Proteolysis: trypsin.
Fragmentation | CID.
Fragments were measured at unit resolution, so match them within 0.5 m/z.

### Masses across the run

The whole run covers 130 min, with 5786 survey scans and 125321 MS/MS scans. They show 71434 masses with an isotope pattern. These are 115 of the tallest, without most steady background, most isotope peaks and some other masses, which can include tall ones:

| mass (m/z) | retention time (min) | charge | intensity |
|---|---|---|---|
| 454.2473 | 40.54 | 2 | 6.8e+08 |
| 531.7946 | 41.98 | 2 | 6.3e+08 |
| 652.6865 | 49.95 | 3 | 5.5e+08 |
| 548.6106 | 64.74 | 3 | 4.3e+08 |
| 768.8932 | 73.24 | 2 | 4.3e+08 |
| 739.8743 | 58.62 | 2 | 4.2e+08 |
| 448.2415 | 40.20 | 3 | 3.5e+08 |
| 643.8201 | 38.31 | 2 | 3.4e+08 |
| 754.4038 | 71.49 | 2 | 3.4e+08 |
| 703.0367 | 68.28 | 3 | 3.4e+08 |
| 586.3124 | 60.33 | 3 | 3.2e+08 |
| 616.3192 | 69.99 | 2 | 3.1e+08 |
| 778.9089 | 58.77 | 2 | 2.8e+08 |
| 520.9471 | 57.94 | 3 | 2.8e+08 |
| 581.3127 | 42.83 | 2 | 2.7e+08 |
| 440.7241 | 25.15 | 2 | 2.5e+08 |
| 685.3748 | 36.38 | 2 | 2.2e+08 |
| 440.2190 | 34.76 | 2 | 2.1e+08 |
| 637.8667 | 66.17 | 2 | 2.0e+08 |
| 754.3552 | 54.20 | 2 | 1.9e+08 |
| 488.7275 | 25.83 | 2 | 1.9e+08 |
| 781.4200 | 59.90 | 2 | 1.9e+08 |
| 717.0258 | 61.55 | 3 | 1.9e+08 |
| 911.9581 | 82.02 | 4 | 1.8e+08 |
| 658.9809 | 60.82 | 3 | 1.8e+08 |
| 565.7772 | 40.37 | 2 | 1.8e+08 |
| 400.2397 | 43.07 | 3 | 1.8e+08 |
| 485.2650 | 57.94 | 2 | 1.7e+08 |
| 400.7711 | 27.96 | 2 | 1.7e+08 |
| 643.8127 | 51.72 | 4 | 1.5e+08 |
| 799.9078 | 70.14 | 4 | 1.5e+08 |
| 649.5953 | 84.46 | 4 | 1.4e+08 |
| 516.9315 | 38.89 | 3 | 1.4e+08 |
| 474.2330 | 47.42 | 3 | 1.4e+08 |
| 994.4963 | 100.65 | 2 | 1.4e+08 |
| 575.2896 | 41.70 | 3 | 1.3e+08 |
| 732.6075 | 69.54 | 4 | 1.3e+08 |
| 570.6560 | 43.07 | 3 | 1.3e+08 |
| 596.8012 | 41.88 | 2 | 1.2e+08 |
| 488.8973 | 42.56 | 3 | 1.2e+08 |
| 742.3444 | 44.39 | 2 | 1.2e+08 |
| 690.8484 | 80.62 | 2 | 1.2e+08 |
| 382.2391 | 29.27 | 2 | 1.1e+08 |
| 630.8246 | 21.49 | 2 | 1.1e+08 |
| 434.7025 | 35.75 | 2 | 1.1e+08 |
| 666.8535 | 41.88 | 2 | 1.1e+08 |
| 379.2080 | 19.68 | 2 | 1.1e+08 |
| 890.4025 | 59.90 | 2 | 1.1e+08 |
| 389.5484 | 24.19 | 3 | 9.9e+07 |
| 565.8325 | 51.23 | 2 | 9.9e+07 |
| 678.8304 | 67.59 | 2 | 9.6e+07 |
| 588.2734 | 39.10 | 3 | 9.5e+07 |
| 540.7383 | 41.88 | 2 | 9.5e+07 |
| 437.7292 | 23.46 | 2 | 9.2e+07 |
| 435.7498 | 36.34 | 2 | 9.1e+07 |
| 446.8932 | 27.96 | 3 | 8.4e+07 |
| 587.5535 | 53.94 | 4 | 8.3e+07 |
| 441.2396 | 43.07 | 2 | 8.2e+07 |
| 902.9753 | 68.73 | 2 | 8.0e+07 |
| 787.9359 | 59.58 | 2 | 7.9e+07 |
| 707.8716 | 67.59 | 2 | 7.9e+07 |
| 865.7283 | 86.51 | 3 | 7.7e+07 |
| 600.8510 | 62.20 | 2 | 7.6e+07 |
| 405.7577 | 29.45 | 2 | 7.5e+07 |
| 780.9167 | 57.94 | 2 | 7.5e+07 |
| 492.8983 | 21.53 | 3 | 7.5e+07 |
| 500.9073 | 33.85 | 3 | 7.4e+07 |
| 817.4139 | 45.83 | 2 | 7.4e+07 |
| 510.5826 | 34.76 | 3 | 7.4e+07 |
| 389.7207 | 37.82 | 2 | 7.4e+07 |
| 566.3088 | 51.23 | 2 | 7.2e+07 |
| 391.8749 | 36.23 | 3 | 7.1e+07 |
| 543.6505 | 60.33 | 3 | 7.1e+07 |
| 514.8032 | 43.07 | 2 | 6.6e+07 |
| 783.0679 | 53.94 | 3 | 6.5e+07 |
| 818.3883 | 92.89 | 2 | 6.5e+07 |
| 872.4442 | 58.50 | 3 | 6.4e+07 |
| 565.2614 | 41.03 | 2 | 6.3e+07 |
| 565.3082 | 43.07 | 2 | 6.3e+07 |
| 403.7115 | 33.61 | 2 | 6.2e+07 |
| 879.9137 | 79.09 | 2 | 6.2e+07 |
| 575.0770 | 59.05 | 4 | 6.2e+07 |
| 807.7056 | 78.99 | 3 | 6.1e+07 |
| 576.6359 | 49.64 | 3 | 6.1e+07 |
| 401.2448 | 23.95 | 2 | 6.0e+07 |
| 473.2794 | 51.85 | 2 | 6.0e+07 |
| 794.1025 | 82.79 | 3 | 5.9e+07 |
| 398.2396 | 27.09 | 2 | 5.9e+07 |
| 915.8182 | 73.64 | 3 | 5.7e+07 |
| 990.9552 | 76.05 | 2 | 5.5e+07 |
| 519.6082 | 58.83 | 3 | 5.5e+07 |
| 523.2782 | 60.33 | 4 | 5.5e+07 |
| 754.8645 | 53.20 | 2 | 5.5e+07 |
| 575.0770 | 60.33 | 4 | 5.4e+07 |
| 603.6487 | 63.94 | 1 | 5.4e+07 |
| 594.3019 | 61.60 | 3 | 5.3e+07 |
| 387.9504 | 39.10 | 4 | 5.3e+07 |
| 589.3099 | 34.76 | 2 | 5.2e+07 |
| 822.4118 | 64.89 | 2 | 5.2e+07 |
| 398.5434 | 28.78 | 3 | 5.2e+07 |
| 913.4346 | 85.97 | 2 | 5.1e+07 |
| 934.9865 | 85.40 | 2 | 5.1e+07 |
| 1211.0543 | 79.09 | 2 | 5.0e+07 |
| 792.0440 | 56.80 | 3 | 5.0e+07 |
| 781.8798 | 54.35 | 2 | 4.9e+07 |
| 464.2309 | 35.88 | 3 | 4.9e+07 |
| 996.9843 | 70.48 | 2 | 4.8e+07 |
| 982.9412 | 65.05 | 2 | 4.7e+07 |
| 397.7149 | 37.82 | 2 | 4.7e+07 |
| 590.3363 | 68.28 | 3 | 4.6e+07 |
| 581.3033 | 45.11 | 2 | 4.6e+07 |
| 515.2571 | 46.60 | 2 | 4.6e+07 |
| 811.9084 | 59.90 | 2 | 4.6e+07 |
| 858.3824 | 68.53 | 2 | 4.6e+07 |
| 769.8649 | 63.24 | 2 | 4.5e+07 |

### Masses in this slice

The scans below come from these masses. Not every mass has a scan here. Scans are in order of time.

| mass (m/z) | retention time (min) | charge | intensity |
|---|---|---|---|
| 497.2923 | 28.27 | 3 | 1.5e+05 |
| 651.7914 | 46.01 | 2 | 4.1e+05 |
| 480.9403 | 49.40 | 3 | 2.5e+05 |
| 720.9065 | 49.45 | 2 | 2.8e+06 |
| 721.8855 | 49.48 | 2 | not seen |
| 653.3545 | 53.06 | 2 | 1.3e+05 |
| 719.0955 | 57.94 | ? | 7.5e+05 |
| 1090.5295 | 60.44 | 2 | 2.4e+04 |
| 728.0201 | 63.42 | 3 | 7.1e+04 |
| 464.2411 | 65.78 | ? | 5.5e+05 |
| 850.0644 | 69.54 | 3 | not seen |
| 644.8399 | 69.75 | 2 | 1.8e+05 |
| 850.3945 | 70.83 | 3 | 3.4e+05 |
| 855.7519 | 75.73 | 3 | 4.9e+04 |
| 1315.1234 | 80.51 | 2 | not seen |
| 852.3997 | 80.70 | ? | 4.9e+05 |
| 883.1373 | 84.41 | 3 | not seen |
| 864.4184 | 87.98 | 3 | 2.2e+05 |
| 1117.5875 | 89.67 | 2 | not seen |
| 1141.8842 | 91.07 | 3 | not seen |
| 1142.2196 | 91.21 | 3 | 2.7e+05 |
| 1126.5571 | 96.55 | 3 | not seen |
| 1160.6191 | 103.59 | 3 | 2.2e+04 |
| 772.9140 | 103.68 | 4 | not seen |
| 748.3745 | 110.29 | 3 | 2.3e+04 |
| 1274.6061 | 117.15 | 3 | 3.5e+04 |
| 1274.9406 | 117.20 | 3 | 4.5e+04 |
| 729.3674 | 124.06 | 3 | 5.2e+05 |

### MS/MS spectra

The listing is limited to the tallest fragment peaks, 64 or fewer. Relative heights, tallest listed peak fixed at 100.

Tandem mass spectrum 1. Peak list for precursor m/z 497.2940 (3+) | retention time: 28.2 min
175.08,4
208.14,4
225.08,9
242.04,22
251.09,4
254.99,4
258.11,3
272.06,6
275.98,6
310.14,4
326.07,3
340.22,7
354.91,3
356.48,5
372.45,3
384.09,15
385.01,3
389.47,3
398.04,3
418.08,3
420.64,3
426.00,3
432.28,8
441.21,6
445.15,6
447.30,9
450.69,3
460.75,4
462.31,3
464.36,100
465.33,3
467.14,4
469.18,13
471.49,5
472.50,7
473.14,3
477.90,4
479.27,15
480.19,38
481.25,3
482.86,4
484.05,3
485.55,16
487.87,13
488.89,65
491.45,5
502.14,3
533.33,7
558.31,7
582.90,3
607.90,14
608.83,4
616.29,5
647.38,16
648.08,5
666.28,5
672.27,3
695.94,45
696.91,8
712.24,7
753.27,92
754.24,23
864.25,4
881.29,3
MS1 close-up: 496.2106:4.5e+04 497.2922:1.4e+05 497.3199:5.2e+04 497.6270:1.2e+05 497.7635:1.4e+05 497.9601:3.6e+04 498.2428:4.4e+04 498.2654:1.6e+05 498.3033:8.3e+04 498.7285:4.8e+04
Peak annotations:
- y4, 502.14
- y6 +PI, 712.24
- y9++ +PKK, 533.33
- y10++ +V, 582.90
- y11++ +E, 647.38
- y12++ +P, 695.94
- y12+++, 464.36
- b11++, 607.90
- y2-H2O, 258.11
Peptide matches:
1. VPEVPKKPIPEEK - 0.99

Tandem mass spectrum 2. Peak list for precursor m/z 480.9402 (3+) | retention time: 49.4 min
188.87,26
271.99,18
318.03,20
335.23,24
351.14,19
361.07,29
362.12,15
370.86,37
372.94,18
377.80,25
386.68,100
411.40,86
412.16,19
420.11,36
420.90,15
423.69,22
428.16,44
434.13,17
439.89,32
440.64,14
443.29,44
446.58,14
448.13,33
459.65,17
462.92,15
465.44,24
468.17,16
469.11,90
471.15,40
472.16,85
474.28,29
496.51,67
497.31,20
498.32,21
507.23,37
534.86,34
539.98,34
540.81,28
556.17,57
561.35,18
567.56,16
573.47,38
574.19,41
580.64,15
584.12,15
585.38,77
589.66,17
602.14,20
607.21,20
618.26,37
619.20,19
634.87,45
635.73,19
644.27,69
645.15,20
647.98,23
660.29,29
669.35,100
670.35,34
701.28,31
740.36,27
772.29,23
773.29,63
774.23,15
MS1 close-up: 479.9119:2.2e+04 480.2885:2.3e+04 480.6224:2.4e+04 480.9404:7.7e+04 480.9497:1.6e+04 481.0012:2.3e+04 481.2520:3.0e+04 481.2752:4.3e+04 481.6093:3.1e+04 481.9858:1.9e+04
Peak annotations:
- y4, 428.16
- y5 +Q, 556.17
- y6 +L, 669.35
- y6++, 335.23
- y7 +A, 740.36
- y7++, 370.86
- y8++ +V, 420.11
- y10++ +TQ, 534.86
- y11++ +T, 585.38
- y12++ +V, 634.87
- b3 +GDV, 271.99
- b4 +T, 372.94
- b5 +T, 474.28
- b6 +Q, 602.14
- b7 +V, 701.28
- b7++, 351.14
- b8 +A, 772.29
- b8++, 386.68
- b9++ +L, 443.29
- b10++ +Q, 507.23
- b13++ +PAL, 647.98
- b6-H2O, 584.12
- b10-H2O++, 498.32
- y6 M+1, 670.35
Peptide matches:
1. GDVTTQVALQPALK - 0.99

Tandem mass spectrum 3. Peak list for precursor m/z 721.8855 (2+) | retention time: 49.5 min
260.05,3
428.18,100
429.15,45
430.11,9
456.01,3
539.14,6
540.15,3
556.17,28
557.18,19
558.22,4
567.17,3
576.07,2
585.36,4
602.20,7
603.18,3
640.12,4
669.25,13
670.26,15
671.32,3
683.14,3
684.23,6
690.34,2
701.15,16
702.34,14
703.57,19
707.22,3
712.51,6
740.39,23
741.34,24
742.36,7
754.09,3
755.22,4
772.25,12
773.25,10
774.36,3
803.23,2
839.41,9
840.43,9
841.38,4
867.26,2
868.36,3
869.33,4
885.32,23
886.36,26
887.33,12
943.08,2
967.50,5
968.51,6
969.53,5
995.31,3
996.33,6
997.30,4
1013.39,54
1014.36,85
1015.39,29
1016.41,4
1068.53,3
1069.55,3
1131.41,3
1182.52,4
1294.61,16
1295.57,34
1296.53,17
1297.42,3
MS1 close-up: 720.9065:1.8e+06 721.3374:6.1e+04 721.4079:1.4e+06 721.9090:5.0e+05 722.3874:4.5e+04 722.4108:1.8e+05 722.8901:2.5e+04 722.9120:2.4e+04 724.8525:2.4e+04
Peak annotations:
- y2 +LK, 260.05
- y4 +PA, 428.18
- y5 +Q(+0.98), 557.18
- y6 +L, 670.26
- y7 +A, 741.34
- y8 +V, 840.43
- y9 +Q, 968.51
- b6, 602.20
- b7 +V, 701.15
- b8 +A, 772.25
- b9 +L, 885.32
- b10 +Q(+0.98), 1014.36
- b12 +PA, 1182.52
- b13 +L, 1295.57
- y5-H2O, 539.14
- b5-H2O, 456.01
- b7-H2O, 683.14
- b7-NH3, 684.23
- b8-NH3, 755.22
- b9-H2O, 867.26
- b9-NH3, 868.36
- b10-H2O, 996.33
- y5 M+1, 558.22
- b6 M+1, 603.18
- y6 M+1, 671.32
- y7 M+1, 742.36
- y8 M+1, 841.38
- b10 M+1, 1015.39
- b13 M+1, 1296.53
Peptide matches:
1. GDVTTQVALQ(+0.98)PALK at M+1 - 0.75
2. GDVTTQ(+0.98)VALQPALK at M+1 - 0.10
3. something unlisted - 0.15

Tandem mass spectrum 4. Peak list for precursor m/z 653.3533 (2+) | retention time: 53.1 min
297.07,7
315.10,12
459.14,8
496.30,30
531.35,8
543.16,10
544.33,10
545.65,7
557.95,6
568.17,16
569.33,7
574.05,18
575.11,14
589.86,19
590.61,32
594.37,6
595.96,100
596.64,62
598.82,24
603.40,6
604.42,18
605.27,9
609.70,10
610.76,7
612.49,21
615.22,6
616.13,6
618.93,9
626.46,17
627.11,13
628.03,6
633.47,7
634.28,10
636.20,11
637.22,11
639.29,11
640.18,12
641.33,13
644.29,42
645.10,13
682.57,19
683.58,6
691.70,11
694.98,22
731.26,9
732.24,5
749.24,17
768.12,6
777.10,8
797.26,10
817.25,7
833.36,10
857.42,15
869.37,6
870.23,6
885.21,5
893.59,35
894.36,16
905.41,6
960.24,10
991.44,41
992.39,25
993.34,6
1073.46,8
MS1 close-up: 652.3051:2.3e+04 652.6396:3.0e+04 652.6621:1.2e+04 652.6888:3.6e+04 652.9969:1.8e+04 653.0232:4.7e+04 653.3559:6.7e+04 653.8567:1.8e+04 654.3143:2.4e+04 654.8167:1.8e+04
Peak annotations:
- y5, 543.16
- y7 +GM, 731.26
- y9 +PY, 991.44
- y9++, 496.30
- y10++ +V, 545.65
- b3 +QSV, 315.10
- y10-NH3, 1073.46
- b3-H2O, 297.07
- b6-NH3, 615.22
- b8-NH3, 817.25
- a9, 905.41
- precursor-H2O++, 644.29
- y7 M+1, 732.24
- y9 M+1, 992.39
Peptide matches:
1. QSVPYGMAVVVR - 0.90

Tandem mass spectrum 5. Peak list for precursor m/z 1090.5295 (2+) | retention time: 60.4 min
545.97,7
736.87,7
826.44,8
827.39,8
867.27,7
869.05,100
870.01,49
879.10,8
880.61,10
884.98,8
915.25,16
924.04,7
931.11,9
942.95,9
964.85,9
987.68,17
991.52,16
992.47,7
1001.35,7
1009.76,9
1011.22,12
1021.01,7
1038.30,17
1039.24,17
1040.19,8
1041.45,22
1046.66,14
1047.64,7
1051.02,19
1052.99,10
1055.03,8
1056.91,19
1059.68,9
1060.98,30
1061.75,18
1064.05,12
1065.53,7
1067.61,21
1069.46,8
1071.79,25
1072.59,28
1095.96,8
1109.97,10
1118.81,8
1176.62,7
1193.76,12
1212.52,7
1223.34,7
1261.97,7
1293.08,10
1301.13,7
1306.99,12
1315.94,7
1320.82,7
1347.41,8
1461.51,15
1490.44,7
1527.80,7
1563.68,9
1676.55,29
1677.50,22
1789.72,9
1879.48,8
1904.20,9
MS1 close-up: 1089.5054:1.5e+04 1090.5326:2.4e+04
Peak annotations:
- y11, 1347.41
- y13 +GG, 1461.51
- y16 +ITN, 1789.72
- b14, 1563.68
- y9-H2O, 1041.45
- y15 or b15, 1676.55
Peptide matches:
1. YQVITNGGQC(+57.02)EAELIVEEK - 0.90

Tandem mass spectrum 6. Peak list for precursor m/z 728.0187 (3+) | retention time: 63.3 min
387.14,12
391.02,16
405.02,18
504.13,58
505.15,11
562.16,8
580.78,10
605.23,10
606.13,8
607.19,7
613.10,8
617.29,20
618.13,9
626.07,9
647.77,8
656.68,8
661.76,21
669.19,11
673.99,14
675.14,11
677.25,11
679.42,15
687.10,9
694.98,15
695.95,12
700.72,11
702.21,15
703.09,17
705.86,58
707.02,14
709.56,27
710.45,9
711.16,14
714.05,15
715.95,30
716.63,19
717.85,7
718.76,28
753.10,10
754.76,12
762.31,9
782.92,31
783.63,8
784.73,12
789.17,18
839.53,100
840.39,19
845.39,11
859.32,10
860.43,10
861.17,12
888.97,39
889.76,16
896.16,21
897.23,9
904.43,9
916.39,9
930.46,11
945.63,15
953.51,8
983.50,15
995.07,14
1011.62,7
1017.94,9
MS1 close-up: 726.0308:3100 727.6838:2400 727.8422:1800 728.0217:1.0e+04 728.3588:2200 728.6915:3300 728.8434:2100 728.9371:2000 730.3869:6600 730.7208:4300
Peak annotations:
- y3 +EEK, 405.02
- y7, 859.32
- y8 +A, 930.46
- y17++, 945.63
- b3 +YQV, 391.02
- b5 +IT, 605.23
- b10++, 562.16
- b11++ +E, 626.07
- b12++ +A, 661.76
- b14++ +EL, 782.92
- b16++ +IV, 888.97
- b17++ +E, 953.51
- b18++ +E, 1017.94
- b6-H2O, 702.21
- y4 or b4, 504.13
- y5 or b11-H2O++, 617.29
- y15++ or b15++, 839.53
Peptide matches:
1. YQVITN(+0.98)GGQC(+57.02)EAELIVEEK at M+1 - 0.85
2. YQVITNGGQ(+0.98)C(+57.02)EAELIVEEK at M+1 - 0.05

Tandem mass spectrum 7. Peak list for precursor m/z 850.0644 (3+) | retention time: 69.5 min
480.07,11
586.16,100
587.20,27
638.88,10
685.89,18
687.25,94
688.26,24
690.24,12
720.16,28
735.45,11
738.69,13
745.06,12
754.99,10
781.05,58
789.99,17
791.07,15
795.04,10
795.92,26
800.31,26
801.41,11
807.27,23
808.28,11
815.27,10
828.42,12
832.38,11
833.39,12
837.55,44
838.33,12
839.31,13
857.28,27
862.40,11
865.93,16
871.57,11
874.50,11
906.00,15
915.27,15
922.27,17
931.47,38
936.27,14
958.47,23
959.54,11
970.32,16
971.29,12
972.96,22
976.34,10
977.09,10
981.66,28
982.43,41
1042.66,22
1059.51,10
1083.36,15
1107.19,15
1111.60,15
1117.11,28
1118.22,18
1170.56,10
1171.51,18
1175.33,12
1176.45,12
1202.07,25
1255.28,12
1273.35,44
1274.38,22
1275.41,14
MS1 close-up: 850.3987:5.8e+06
Peak annotations:
- y5, 586.16
- y6 +T, 687.25
- y7 +L, 800.31
- y8 +G, 857.28
- y9 +T, 958.47
- y10 +T, 1059.51
- y15++, 789.99
- y16++ +Y, 871.57
- b6, 720.16
- b7 +S, 807.27
- b8 +Y, 970.32
- b11 +FGV, 1273.35
- b14++ +SET, 795.92
- b17++ +TGL, 931.47
- b18++ +T, 982.43
- y8-H2O, 839.31
- b15-H2O++, 837.55
- y5 M+1, 587.20
- y6 M+1, 688.26
- y7 M+1, 801.41
- b7 M+1, 808.28
- y9 M+1, 959.54
- b11 M+1, 1274.38
Peptide matches:
1. STEEC(+57.02)LSYFGVSETTGLTPDQVK - 0.99

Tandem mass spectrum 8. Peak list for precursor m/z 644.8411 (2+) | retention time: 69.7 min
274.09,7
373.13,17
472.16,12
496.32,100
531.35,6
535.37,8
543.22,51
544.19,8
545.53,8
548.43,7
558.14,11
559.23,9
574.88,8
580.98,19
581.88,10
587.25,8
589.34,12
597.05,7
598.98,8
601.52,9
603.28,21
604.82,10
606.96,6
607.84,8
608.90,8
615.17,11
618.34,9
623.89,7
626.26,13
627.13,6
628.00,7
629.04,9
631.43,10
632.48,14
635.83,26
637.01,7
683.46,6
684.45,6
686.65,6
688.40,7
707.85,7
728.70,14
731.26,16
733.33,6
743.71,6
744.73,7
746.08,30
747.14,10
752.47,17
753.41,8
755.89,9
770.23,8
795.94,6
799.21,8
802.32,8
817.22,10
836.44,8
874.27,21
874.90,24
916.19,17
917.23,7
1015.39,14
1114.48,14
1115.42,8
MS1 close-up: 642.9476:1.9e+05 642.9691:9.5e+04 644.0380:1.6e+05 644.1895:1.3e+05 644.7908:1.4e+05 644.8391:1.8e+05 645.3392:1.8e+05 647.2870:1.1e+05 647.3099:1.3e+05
Against scan 4, the neutral mass is about 17.02 Da lighter. The peaks in common include scan 4's y5, y7 and y9++.
Peak annotations:
- y2 +VR, 274.09
- y3 +V, 373.13
- y4 +V, 472.16
- y5 +A, 543.22
- y7 +GM, 731.26
- y9++ +PY, 496.32
- y11++ +SV, 589.34
- b5, 558.14
- b6 +G, 615.17
- b7 +M, 746.08
- b8 +A, 817.22
- b9 +V, 916.19
- b10 +V, 1015.39
- b11 +V, 1114.48
- b6-H2O, 597.05
- b8-H2O, 799.21
- a6, 587.25
- precursor-H2O++, 635.83
- y5 M+1, 544.19
- b7 M+1, 747.14
- b9 M+1, 917.23
- b11 M+1, 1115.42
Peptide matches:
1. (-17.03)-QSVPYGMAVVVR - 0.99

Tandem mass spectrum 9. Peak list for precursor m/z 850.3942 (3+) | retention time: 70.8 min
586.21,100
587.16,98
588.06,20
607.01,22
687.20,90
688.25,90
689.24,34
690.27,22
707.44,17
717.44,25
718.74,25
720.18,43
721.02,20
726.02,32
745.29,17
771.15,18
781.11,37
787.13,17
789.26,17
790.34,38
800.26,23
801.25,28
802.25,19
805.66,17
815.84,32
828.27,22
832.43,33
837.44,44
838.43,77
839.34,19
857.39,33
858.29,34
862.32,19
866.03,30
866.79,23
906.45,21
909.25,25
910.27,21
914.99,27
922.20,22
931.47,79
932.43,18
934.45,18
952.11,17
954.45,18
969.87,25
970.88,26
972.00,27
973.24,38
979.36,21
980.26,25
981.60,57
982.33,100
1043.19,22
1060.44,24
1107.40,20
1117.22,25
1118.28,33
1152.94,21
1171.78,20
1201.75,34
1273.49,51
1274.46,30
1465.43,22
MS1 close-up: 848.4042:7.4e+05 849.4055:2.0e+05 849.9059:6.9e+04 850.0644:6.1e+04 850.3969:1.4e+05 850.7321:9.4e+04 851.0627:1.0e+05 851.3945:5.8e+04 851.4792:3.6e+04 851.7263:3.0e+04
Against scan 7, the neutral mass is about 0.99 Da heavier. Recurring here: scan 7's b6, b11, b17++, b18++ and y15++.
Peak annotations:
- y5, 587.16
- y7 +LT, 801.25
- y8 +G, 858.29
- y10 +TT, 1060.44
- y15++, 790.34
- y18++ +LSY, 972.00
- b5, 607.01
- b6 +L, 720.18
- b9 +SYF, 1117.22
- b11 +GV, 1273.49
- b13++ +SE, 745.29
- b17++, 931.47
- b18++ +T, 982.33
- b21++ +PDQ(+0.98), 1152.94
- b22++ +V, 1201.75
- y17-H2O++, 906.45
- b7-H2O, 789.26
- b15-H2O++, 837.44
- y5 M+1, 588.06
- b6 M+1, 721.02
- y7 M+1, 802.25
- b11 M+1, 1274.46
Peptide matches:
1. STEEC(+57.02)LSYFGVSETTGLTPDQ(+0.98)VK - 0.50
2. STEEC(+57.02)LSYFGVSETTGLTPDQVK at M+1 - 0.25
3. something unlisted - 0.25
Either deamidation, or the instrument picked a heavier isotope.

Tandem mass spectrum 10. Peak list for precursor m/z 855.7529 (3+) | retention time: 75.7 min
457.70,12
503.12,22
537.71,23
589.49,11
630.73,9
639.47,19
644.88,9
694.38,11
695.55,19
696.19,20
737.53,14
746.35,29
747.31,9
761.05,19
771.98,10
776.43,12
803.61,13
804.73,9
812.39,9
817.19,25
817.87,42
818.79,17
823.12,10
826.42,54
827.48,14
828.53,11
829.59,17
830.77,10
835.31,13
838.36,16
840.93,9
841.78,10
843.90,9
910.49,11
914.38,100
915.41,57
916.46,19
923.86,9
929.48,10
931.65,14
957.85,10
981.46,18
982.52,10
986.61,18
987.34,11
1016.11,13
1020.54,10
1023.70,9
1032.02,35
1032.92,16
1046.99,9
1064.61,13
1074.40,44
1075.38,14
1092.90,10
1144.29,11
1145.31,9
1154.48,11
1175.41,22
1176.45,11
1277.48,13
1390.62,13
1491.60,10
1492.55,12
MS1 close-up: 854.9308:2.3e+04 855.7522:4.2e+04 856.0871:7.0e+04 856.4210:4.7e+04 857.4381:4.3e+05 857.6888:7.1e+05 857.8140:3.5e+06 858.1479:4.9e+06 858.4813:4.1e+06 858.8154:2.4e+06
Peak annotations:
- y5, 503.12
- y9, 914.38
- y9++, 457.70
- y10 +C(+57.02), 1074.40
- y10++, 537.71
- y11 +T, 1175.41
- y12++ +L, 644.88
- y13++ +V, 694.38
- y17++, 929.48
- b10, 1277.48
- b11 +L, 1390.62
- b11++, 696.19
- b12 +T, 1491.60
- b12++, 746.35
- b13++ +C(+57.02), 826.42
- b17++, 1032.02
- a8, 987.34
- b13-NH3++ or b13-H2O++, 817.87
- y9 M+1, 915.41
- y10 M+1, 1075.38
- y11 M+1, 1176.45
- b12 M+1, 1492.55
Peptide matches:
1. FMWNEHLGYVLTC(+57.02)PSNLGTGLR - 0.90

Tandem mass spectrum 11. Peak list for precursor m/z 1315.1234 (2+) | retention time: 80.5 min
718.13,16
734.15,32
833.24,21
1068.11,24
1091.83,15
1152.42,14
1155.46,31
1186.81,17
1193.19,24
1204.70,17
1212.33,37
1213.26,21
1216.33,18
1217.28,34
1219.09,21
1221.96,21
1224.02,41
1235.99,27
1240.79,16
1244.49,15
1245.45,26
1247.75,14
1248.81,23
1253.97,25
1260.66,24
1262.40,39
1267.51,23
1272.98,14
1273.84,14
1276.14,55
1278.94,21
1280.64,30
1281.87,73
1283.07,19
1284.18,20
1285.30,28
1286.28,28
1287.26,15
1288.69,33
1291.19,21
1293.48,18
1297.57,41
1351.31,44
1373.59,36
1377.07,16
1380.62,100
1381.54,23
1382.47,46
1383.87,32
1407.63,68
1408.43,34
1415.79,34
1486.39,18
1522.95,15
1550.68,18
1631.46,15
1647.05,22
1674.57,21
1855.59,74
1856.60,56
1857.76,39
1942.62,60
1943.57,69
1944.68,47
Peak annotations:
- y6, 734.15
- y7 +V, 833.24
- y17, 1855.59
- y18 +S, 1942.62
- y17 M+1, 1856.60
- y18 M+1, 1943.57
Peptide matches:
1. LMLQSISPSDAGEYTAMVGQLEC(+57.02)K at M+1 - 0.35
2. something unlisted - 0.65

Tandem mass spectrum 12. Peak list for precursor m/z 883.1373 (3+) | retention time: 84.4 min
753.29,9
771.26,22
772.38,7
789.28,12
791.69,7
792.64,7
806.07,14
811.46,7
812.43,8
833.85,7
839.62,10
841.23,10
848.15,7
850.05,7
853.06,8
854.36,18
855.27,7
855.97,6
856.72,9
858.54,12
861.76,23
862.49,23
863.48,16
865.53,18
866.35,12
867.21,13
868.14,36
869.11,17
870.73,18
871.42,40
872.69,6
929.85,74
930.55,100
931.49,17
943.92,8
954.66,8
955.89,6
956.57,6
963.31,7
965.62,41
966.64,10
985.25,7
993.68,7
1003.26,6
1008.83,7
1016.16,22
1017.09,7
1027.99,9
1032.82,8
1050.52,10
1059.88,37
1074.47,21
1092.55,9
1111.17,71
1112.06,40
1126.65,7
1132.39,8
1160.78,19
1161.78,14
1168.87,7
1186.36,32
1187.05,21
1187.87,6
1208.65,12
Peak annotations:
- y15++, 853.06
- y17++ +PG, 929.85
- y18++ +A, 965.62
- y19++ +T, 1016.16
- y20++ +S, 1059.88
- y21++ +C, 1111.17
- y22++ +V, 1160.78
- b8, 789.28
- b23++, 1187.05
Peptide matches:
1. LTLVCSTAPGPLELDLTGDLESFKK - 0.90

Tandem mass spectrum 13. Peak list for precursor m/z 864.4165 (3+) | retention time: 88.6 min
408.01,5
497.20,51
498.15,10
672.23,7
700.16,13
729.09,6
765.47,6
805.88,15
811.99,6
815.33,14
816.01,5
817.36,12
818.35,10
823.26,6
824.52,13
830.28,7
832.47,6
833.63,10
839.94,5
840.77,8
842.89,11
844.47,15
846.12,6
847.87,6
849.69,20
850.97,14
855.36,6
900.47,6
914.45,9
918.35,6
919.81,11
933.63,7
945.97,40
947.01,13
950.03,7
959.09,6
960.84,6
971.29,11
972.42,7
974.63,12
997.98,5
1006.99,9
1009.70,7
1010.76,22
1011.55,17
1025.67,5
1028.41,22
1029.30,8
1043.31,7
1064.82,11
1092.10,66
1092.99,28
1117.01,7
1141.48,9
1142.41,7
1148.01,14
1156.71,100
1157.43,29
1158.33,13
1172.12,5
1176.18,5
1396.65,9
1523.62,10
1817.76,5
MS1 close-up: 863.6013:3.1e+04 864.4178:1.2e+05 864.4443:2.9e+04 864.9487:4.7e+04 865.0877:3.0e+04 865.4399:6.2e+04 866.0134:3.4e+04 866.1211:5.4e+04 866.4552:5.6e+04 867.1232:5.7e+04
Peak annotations: none
Peptide matches: not identified

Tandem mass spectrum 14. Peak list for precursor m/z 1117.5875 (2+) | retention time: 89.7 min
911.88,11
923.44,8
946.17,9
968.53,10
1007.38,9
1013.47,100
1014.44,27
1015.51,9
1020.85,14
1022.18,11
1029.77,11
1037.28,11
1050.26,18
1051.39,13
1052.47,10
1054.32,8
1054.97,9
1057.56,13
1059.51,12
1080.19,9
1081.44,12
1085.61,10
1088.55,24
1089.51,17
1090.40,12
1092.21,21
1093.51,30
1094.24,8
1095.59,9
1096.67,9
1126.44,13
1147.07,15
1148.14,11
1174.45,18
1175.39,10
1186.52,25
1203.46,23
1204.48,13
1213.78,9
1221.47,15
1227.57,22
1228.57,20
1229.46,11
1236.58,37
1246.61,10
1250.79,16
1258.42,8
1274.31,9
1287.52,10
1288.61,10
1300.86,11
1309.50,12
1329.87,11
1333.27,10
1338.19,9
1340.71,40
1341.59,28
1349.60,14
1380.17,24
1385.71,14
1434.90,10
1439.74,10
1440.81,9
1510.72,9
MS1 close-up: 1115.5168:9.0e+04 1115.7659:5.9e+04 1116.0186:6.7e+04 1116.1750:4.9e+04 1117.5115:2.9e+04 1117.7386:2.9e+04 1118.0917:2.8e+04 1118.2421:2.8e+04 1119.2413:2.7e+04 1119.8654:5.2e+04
Peak annotations:
- y10, 1013.47
- y11 +I, 1126.44
- y12 +T, 1227.57
- y13 +L, 1340.71
- y14 +V, 1439.74
- y15 +A, 1510.72
- b10, 1007.38
- b12 +TI, 1221.47
- b12-H2O, 1203.46
- y10 M+1, 1014.44
- y12 M+1, 1228.57
- y13 M+1, 1341.59
- y14 M+1, 1440.81
Peptide matches:
1. MSFSN(+0.98)GVAVLTIPDVQISLGGK - 0.80
2. something unlisted - 0.20

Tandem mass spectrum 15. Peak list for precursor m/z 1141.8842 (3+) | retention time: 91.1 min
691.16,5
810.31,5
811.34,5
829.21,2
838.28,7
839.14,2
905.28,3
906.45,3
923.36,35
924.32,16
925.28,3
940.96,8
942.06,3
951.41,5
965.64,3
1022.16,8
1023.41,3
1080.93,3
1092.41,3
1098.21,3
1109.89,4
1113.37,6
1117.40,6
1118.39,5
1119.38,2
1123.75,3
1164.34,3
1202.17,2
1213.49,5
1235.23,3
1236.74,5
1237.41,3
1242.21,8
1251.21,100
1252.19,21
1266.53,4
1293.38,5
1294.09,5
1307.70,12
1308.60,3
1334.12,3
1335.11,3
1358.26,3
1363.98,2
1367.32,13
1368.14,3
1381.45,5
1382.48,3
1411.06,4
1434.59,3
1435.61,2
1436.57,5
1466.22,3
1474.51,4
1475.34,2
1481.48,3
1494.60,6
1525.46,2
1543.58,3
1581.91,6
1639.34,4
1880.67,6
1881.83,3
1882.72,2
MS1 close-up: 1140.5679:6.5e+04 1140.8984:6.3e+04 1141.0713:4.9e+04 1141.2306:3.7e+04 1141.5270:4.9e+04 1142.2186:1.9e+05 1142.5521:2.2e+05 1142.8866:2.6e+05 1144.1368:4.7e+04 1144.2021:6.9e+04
Peak annotations:
- y7, 838.28
- y8 +L, 951.41
- y11 +DEA, 1266.53
- y12 +D, 1381.45
- y13 +L, 1494.60
- y17, 1880.67
- y17++, 940.96
- y22++, 1251.21
- y23++ +L, 1307.70
- y24++ +L, 1363.98
- b8, 810.31
- b9 +L, 923.36
- b14, 1543.58
- b25++, 1367.32
- b27++ +SQ, 1474.51
- b30++ +TLD, 1639.34
- b9-H2O, 905.28
- y7 M+1, 839.14
- b9 M+1, 924.32
- y12 M+1, 1382.48
- y17 M+1, 1881.83
Peptide matches:
1. SHNTDAALLPC(+57.02)ISYPAFALDDEALFSQTLDK - 0.99

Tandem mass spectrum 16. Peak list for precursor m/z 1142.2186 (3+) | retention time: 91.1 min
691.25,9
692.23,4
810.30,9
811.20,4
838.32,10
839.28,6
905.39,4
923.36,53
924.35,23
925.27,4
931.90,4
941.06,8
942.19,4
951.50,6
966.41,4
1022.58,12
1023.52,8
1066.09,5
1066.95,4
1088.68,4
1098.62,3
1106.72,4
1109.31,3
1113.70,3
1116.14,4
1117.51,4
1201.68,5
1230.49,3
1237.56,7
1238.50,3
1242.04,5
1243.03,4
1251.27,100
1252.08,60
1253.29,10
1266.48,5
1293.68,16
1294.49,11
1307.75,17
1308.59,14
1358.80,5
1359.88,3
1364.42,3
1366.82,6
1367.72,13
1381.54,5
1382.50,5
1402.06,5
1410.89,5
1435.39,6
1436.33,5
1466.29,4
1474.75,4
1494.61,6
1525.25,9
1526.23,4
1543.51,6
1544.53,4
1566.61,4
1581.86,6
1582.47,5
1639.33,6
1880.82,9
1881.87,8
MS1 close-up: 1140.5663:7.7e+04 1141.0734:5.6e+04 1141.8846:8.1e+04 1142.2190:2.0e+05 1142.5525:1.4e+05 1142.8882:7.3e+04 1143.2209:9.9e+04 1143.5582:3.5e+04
Peak annotations:
- y6, 691.25
- y7 +F, 838.32
- y8 +L, 951.50
- y11 +DEA, 1266.48
- y12 +D, 1381.54
- y13 +L, 1494.61
- y17, 1880.82
- y17++, 941.06
- y19++ +SY, 1066.09
- y22++ +PC(+57.02)I, 1251.27
- y23++ +L, 1307.75
- b8, 810.30
- b9 +L, 923.36
- b22++, 1201.68
- b24++ +AL, 1293.68
- b27++ +FSQ, 1474.75
- b28++ +T, 1525.25
- b29++ +L, 1581.86
- b30++ +D, 1639.33
- y17-H2O++, 931.90
- y22-H2O++, 1242.04
- b9-H2O, 905.39
- y18++ or y9, 1022.58
- y6 M+1, 692.23
- b8 M+1, 811.20
- y7 M+1, 839.28
- b9 M+1, 924.35
- y12 M+1, 1382.50
- y17 M+1, 1881.87
Peptide matches:
1. SHNTDAALLPC(+57.02)ISYPAFALDDEALFSQTLDK at M+1 - 0.90

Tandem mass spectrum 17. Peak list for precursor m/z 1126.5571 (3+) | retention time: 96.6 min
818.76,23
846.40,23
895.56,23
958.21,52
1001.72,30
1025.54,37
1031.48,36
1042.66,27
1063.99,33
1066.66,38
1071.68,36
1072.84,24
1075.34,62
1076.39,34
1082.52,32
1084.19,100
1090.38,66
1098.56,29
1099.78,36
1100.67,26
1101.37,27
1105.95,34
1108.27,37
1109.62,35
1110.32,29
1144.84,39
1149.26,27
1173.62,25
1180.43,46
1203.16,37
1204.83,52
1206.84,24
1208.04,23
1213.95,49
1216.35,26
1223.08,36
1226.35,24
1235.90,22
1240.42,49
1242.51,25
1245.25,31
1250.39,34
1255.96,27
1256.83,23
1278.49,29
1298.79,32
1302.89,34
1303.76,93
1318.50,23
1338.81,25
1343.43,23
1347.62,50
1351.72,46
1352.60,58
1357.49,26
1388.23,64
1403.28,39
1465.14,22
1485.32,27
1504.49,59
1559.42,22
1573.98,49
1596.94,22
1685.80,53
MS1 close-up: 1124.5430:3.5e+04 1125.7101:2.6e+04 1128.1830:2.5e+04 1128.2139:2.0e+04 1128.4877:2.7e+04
Peak annotations:
- y18++, 1066.66
- y20++ +TL, 1173.62
- y24++, 1352.60
- y27++ +GFV, 1504.49
- b11, 1031.48
Peptide matches:
1. VAAQGFVVGAMTLGMGYSMYQEFWAN(+0.98)PKPKP at M+1 - 0.25
2. VAAQGFVVGAMTLGMGYSMYQ(+0.98)EFWANPKPKP at M+1 - 0.15
3. VAAQGFVVGAMTLGMGYSMYQEFWANPKPKP at M+2 - 0.05
4. something unlisted - 0.55
Either deamidation, or the instrument picked a heavier isotope.

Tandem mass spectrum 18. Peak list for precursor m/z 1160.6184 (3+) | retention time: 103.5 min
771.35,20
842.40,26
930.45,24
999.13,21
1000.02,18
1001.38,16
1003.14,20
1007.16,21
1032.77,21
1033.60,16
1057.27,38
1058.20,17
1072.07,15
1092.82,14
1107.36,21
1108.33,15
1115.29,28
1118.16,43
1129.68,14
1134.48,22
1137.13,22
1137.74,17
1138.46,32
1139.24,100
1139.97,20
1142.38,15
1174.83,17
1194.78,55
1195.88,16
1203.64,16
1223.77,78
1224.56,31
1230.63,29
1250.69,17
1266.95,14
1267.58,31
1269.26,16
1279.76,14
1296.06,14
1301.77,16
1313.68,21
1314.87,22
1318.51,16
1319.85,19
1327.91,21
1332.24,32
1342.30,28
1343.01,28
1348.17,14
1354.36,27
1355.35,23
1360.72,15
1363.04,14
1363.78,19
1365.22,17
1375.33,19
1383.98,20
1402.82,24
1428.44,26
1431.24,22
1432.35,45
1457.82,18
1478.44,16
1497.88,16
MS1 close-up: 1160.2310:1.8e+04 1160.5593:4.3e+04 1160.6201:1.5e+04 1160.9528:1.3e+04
Peak annotations:
- y20++, 1139.24
- y23++ +SGL, 1267.58
- y24++ +E, 1332.24
- y26++ +LS, 1432.35
- b11, 1203.64
- b19++, 1057.27
Peptide matches:
1. ITWSELSESGLPLC(+57.02)DVVINLAGENILN(+0.98)PLRR - 0.15
2. ITWSELSESGLPLC(+57.02)DVVIN(+0.98)LAGENILNPLRR - 0.15
3. ITWSELSESGLPLC(+57.02)DVVINLAGEN(+0.98)ILNPLRR - 0.15
4. ITWSELSESGLPLC(+57.02)DVVINLAGENILNPLRR at M+1 - 0.10
5. something unlisted - 0.45

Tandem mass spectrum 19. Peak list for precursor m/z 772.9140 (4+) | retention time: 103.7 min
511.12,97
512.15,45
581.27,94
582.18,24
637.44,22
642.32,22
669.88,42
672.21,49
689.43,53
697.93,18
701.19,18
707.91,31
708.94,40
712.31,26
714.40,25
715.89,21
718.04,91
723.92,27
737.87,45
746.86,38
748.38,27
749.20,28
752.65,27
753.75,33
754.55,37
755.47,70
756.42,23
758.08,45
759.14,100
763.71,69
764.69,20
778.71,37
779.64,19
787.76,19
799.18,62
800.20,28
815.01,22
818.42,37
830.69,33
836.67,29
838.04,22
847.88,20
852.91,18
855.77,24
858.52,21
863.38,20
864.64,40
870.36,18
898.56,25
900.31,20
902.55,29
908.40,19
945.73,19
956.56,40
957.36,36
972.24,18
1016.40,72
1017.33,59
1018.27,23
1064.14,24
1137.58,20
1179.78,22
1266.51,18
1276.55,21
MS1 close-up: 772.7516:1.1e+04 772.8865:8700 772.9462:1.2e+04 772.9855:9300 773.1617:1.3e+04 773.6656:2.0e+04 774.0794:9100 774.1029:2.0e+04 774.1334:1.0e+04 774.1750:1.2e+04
Peak annotations:
- y5, 581.27
- y6 +M, 712.31
- y15++, 838.04
- b15++, 707.91
- b18++ +TVL, 864.64
- b22++, 1064.14
- a7, 714.40
- b17-H2O++ or y7, 799.18
- y5 M+1, 582.18
Peptide matches:
1. AVLTIDETGTEAAAATVLQVATYSMPPIVR - 0.60
2. something unlisted - 0.40

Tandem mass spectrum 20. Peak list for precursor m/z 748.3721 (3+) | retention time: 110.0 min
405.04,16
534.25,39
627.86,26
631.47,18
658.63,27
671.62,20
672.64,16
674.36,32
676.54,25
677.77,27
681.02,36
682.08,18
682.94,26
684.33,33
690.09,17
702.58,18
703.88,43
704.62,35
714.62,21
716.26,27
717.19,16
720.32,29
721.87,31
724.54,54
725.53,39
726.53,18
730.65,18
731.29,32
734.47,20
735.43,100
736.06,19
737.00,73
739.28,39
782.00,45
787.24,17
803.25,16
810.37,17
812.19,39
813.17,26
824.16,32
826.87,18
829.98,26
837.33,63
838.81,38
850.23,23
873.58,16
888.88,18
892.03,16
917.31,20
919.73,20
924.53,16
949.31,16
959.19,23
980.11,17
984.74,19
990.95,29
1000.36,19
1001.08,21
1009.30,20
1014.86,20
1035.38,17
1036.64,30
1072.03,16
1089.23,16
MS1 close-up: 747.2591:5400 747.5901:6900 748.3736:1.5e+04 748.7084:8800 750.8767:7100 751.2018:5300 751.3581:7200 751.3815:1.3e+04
Peak annotations:
- y3 +ETR, 405.04
- y4 +E, 534.25
- y5 +F, 681.02
- y6 +M, 812.19
- y7 +F, 959.19
- y11++, 703.88
- b8, 837.33
- b9 +S, 924.53
- b13++, 716.26
- b14++ +M, 782.00
- b16++ +FE, 919.73
- y5 M+1, 682.08
- y6 M+1, 813.17
Peptide matches:
1. LLIAELAISAC(+57.02)EFMFEETR - 0.99

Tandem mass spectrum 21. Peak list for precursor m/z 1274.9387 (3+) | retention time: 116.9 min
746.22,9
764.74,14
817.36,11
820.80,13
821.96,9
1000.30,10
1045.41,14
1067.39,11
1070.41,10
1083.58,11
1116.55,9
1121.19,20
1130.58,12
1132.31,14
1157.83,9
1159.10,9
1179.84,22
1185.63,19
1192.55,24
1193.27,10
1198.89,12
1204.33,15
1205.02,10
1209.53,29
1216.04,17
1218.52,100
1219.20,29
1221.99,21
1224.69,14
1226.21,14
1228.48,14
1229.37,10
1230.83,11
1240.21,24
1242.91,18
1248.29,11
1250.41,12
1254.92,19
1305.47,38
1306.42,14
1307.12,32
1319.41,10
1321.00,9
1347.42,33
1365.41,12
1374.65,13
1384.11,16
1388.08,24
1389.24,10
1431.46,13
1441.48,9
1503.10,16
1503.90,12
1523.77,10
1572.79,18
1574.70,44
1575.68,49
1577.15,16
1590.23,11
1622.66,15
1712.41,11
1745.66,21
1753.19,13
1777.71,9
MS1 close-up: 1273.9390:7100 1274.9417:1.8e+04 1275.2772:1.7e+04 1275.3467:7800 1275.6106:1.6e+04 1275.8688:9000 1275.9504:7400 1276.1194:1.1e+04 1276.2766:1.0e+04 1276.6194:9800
Peak annotations:
- y6, 746.22
- y7 +A, 817.36
- y9 +EV, 1045.41
- y10 +F, 1192.55
- y11 +L, 1305.47
- y21++, 1226.21
- y22++ +W, 1319.41
- y24++ +ED, 1441.48
- y27++ +PGL, 1574.70
- b11, 1070.41
- b12 +D, 1185.63
- b22++, 1209.53
- b27++, 1503.10
- y14-NH3, 1572.79
- y11 M+1, 1306.42
Peptide matches:
1. SLSVSSLPGLEDWEDEFDPENAVLFEVAWEVANK at M+1 - 0.90

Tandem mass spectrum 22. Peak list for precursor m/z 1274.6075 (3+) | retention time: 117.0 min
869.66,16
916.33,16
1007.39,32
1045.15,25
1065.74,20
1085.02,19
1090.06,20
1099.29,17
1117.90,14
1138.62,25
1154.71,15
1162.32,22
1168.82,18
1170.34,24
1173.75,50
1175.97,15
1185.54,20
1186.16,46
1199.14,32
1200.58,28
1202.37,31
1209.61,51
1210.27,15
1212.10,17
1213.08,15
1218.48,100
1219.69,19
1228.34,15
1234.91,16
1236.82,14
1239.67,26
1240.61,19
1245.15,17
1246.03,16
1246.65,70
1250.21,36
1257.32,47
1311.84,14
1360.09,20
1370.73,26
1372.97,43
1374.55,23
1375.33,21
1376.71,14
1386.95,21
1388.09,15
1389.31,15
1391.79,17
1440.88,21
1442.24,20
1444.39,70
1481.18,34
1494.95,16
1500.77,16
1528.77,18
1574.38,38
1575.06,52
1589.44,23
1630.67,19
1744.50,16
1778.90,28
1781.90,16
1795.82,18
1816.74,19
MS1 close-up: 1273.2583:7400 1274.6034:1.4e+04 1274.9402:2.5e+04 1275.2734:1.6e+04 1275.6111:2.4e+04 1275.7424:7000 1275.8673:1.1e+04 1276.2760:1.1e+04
Peak annotations:
- y8, 916.33
- y23++, 1376.71
- y27++, 1575.06
- b12, 1185.54
- b14 +WE, 1500.77
- b21++, 1173.75
- b22++ +A, 1209.61
- b22-H2O++, 1200.58
- b23-H2O++, 1250.21
Peptide matches:
1. SLSVSSLPGLEDWEDEFDPENAVLFEVAWEVANK - 0.90

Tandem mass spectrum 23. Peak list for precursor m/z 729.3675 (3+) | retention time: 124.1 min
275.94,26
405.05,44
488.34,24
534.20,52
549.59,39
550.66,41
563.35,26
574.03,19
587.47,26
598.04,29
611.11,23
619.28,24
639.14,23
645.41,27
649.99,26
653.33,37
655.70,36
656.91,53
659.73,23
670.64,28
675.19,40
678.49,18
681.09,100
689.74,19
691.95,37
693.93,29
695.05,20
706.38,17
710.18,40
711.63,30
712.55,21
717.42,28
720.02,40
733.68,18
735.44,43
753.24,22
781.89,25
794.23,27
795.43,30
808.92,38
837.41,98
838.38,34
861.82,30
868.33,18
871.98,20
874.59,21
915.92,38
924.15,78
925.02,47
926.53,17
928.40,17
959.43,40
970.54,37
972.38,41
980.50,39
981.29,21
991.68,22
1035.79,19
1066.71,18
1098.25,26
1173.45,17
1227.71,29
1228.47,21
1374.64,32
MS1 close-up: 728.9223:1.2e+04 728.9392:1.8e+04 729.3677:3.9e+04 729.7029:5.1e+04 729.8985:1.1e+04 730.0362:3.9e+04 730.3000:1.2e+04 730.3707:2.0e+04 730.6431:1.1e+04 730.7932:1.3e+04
Compared with scan 20, the neutral mass is about 57.01 Da lighter. The peaks in common include that scan's b8, y3, y4, y5 and y7. Shifted by that mass, divided by the ion's charge: that scan's b14++ to 753.24, y11++ to 675.19.
Peak annotations:
- y2 +TR, 275.94
- y3 +E, 405.05
- y4 +E, 534.20
- y5 +F, 681.09
- y7 +FM, 959.43
- y11++, 675.19
- y16++, 924.15
- y17++ +I, 980.50
- b6, 653.33
- b8 +AI, 837.41
- b11++ +SAC, 549.59
- b12 +E, 1227.71
- b13 +F, 1374.64
- b14++ +M, 753.24
- y6-H2O, 794.23
- b7-H2O, 706.38
- b8 M+1, 838.38
Peptide matches:
1. LLIAELAISACEFMFEETR - 0.99

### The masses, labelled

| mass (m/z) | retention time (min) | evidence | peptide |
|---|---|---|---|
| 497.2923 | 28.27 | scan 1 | VPEVPKKPIPEEK |
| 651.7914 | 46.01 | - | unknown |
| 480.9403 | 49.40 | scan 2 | GDVTTQVALQPALK |
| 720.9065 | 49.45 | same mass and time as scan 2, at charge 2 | GDVTTQVALQPALK |
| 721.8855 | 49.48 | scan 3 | GDVTTQVALQ(+0.98)PALK at M+1 (uncertain) |
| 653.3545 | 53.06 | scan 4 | QSVPYGMAVVVR |
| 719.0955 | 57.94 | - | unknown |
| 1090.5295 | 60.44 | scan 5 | YQVITNGGQC(+57.02)EAELIVEEK |
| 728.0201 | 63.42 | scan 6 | YQVITN(+0.98)GGQC(+57.02)EAELIVEEK at M+1 |
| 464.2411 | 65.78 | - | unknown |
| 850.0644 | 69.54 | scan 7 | STEEC(+57.02)LSYFGVSETTGLTPDQVK |
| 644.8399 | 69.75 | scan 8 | (-17.03)-QSVPYGMAVVVR |
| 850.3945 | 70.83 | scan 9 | STEEC(+57.02)LSYFGVSETTGLTPDQ(+0.98)VK (uncertain) |
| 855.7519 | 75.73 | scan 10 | FMWNEHLGYVLTC(+57.02)PSNLGTGLR |
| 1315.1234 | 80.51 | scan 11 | LMLQSISPSDAGEYTAMVGQLEC(+57.02)K at M+1 (only a guess) |
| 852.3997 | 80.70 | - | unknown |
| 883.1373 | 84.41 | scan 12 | LTLVCSTAPGPLELDLTGDLESFKK |
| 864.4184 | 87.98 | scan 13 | unknown |
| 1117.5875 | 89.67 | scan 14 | MSFSN(+0.98)GVAVLTIPDVQISLGGK (uncertain) |
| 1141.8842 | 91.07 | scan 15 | SHNTDAALLPC(+57.02)ISYPAFALDDEALFSQTLDK |
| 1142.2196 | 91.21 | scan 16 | SHNTDAALLPC(+57.02)ISYPAFALDDEALFSQTLDK at M+1 |
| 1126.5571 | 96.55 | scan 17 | VAAQGFVVGAMTLGMGYSMYQEFWAN(+0.98)PKPKP at M+1 (only a guess) |
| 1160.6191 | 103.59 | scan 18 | ITWSELSESGLPLC(+57.02)DVVINLAGENILN(+0.98)PLRR (only a guess) |
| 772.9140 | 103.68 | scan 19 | AVLTIDETGTEAAAATVLQVATYSMPPIVR (uncertain) |
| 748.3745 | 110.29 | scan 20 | LLIAELAISAC(+57.02)EFMFEETR |
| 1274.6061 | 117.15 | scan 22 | SLSVSSLPGLEDWEDEFDPENAVLFEVAWEVANK |
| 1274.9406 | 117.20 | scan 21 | SLSVSSLPGLEDWEDEFDPENAVLFEVAWEVANK at M+1 |
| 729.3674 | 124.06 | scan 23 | LLIAELAISACEFMFEETR |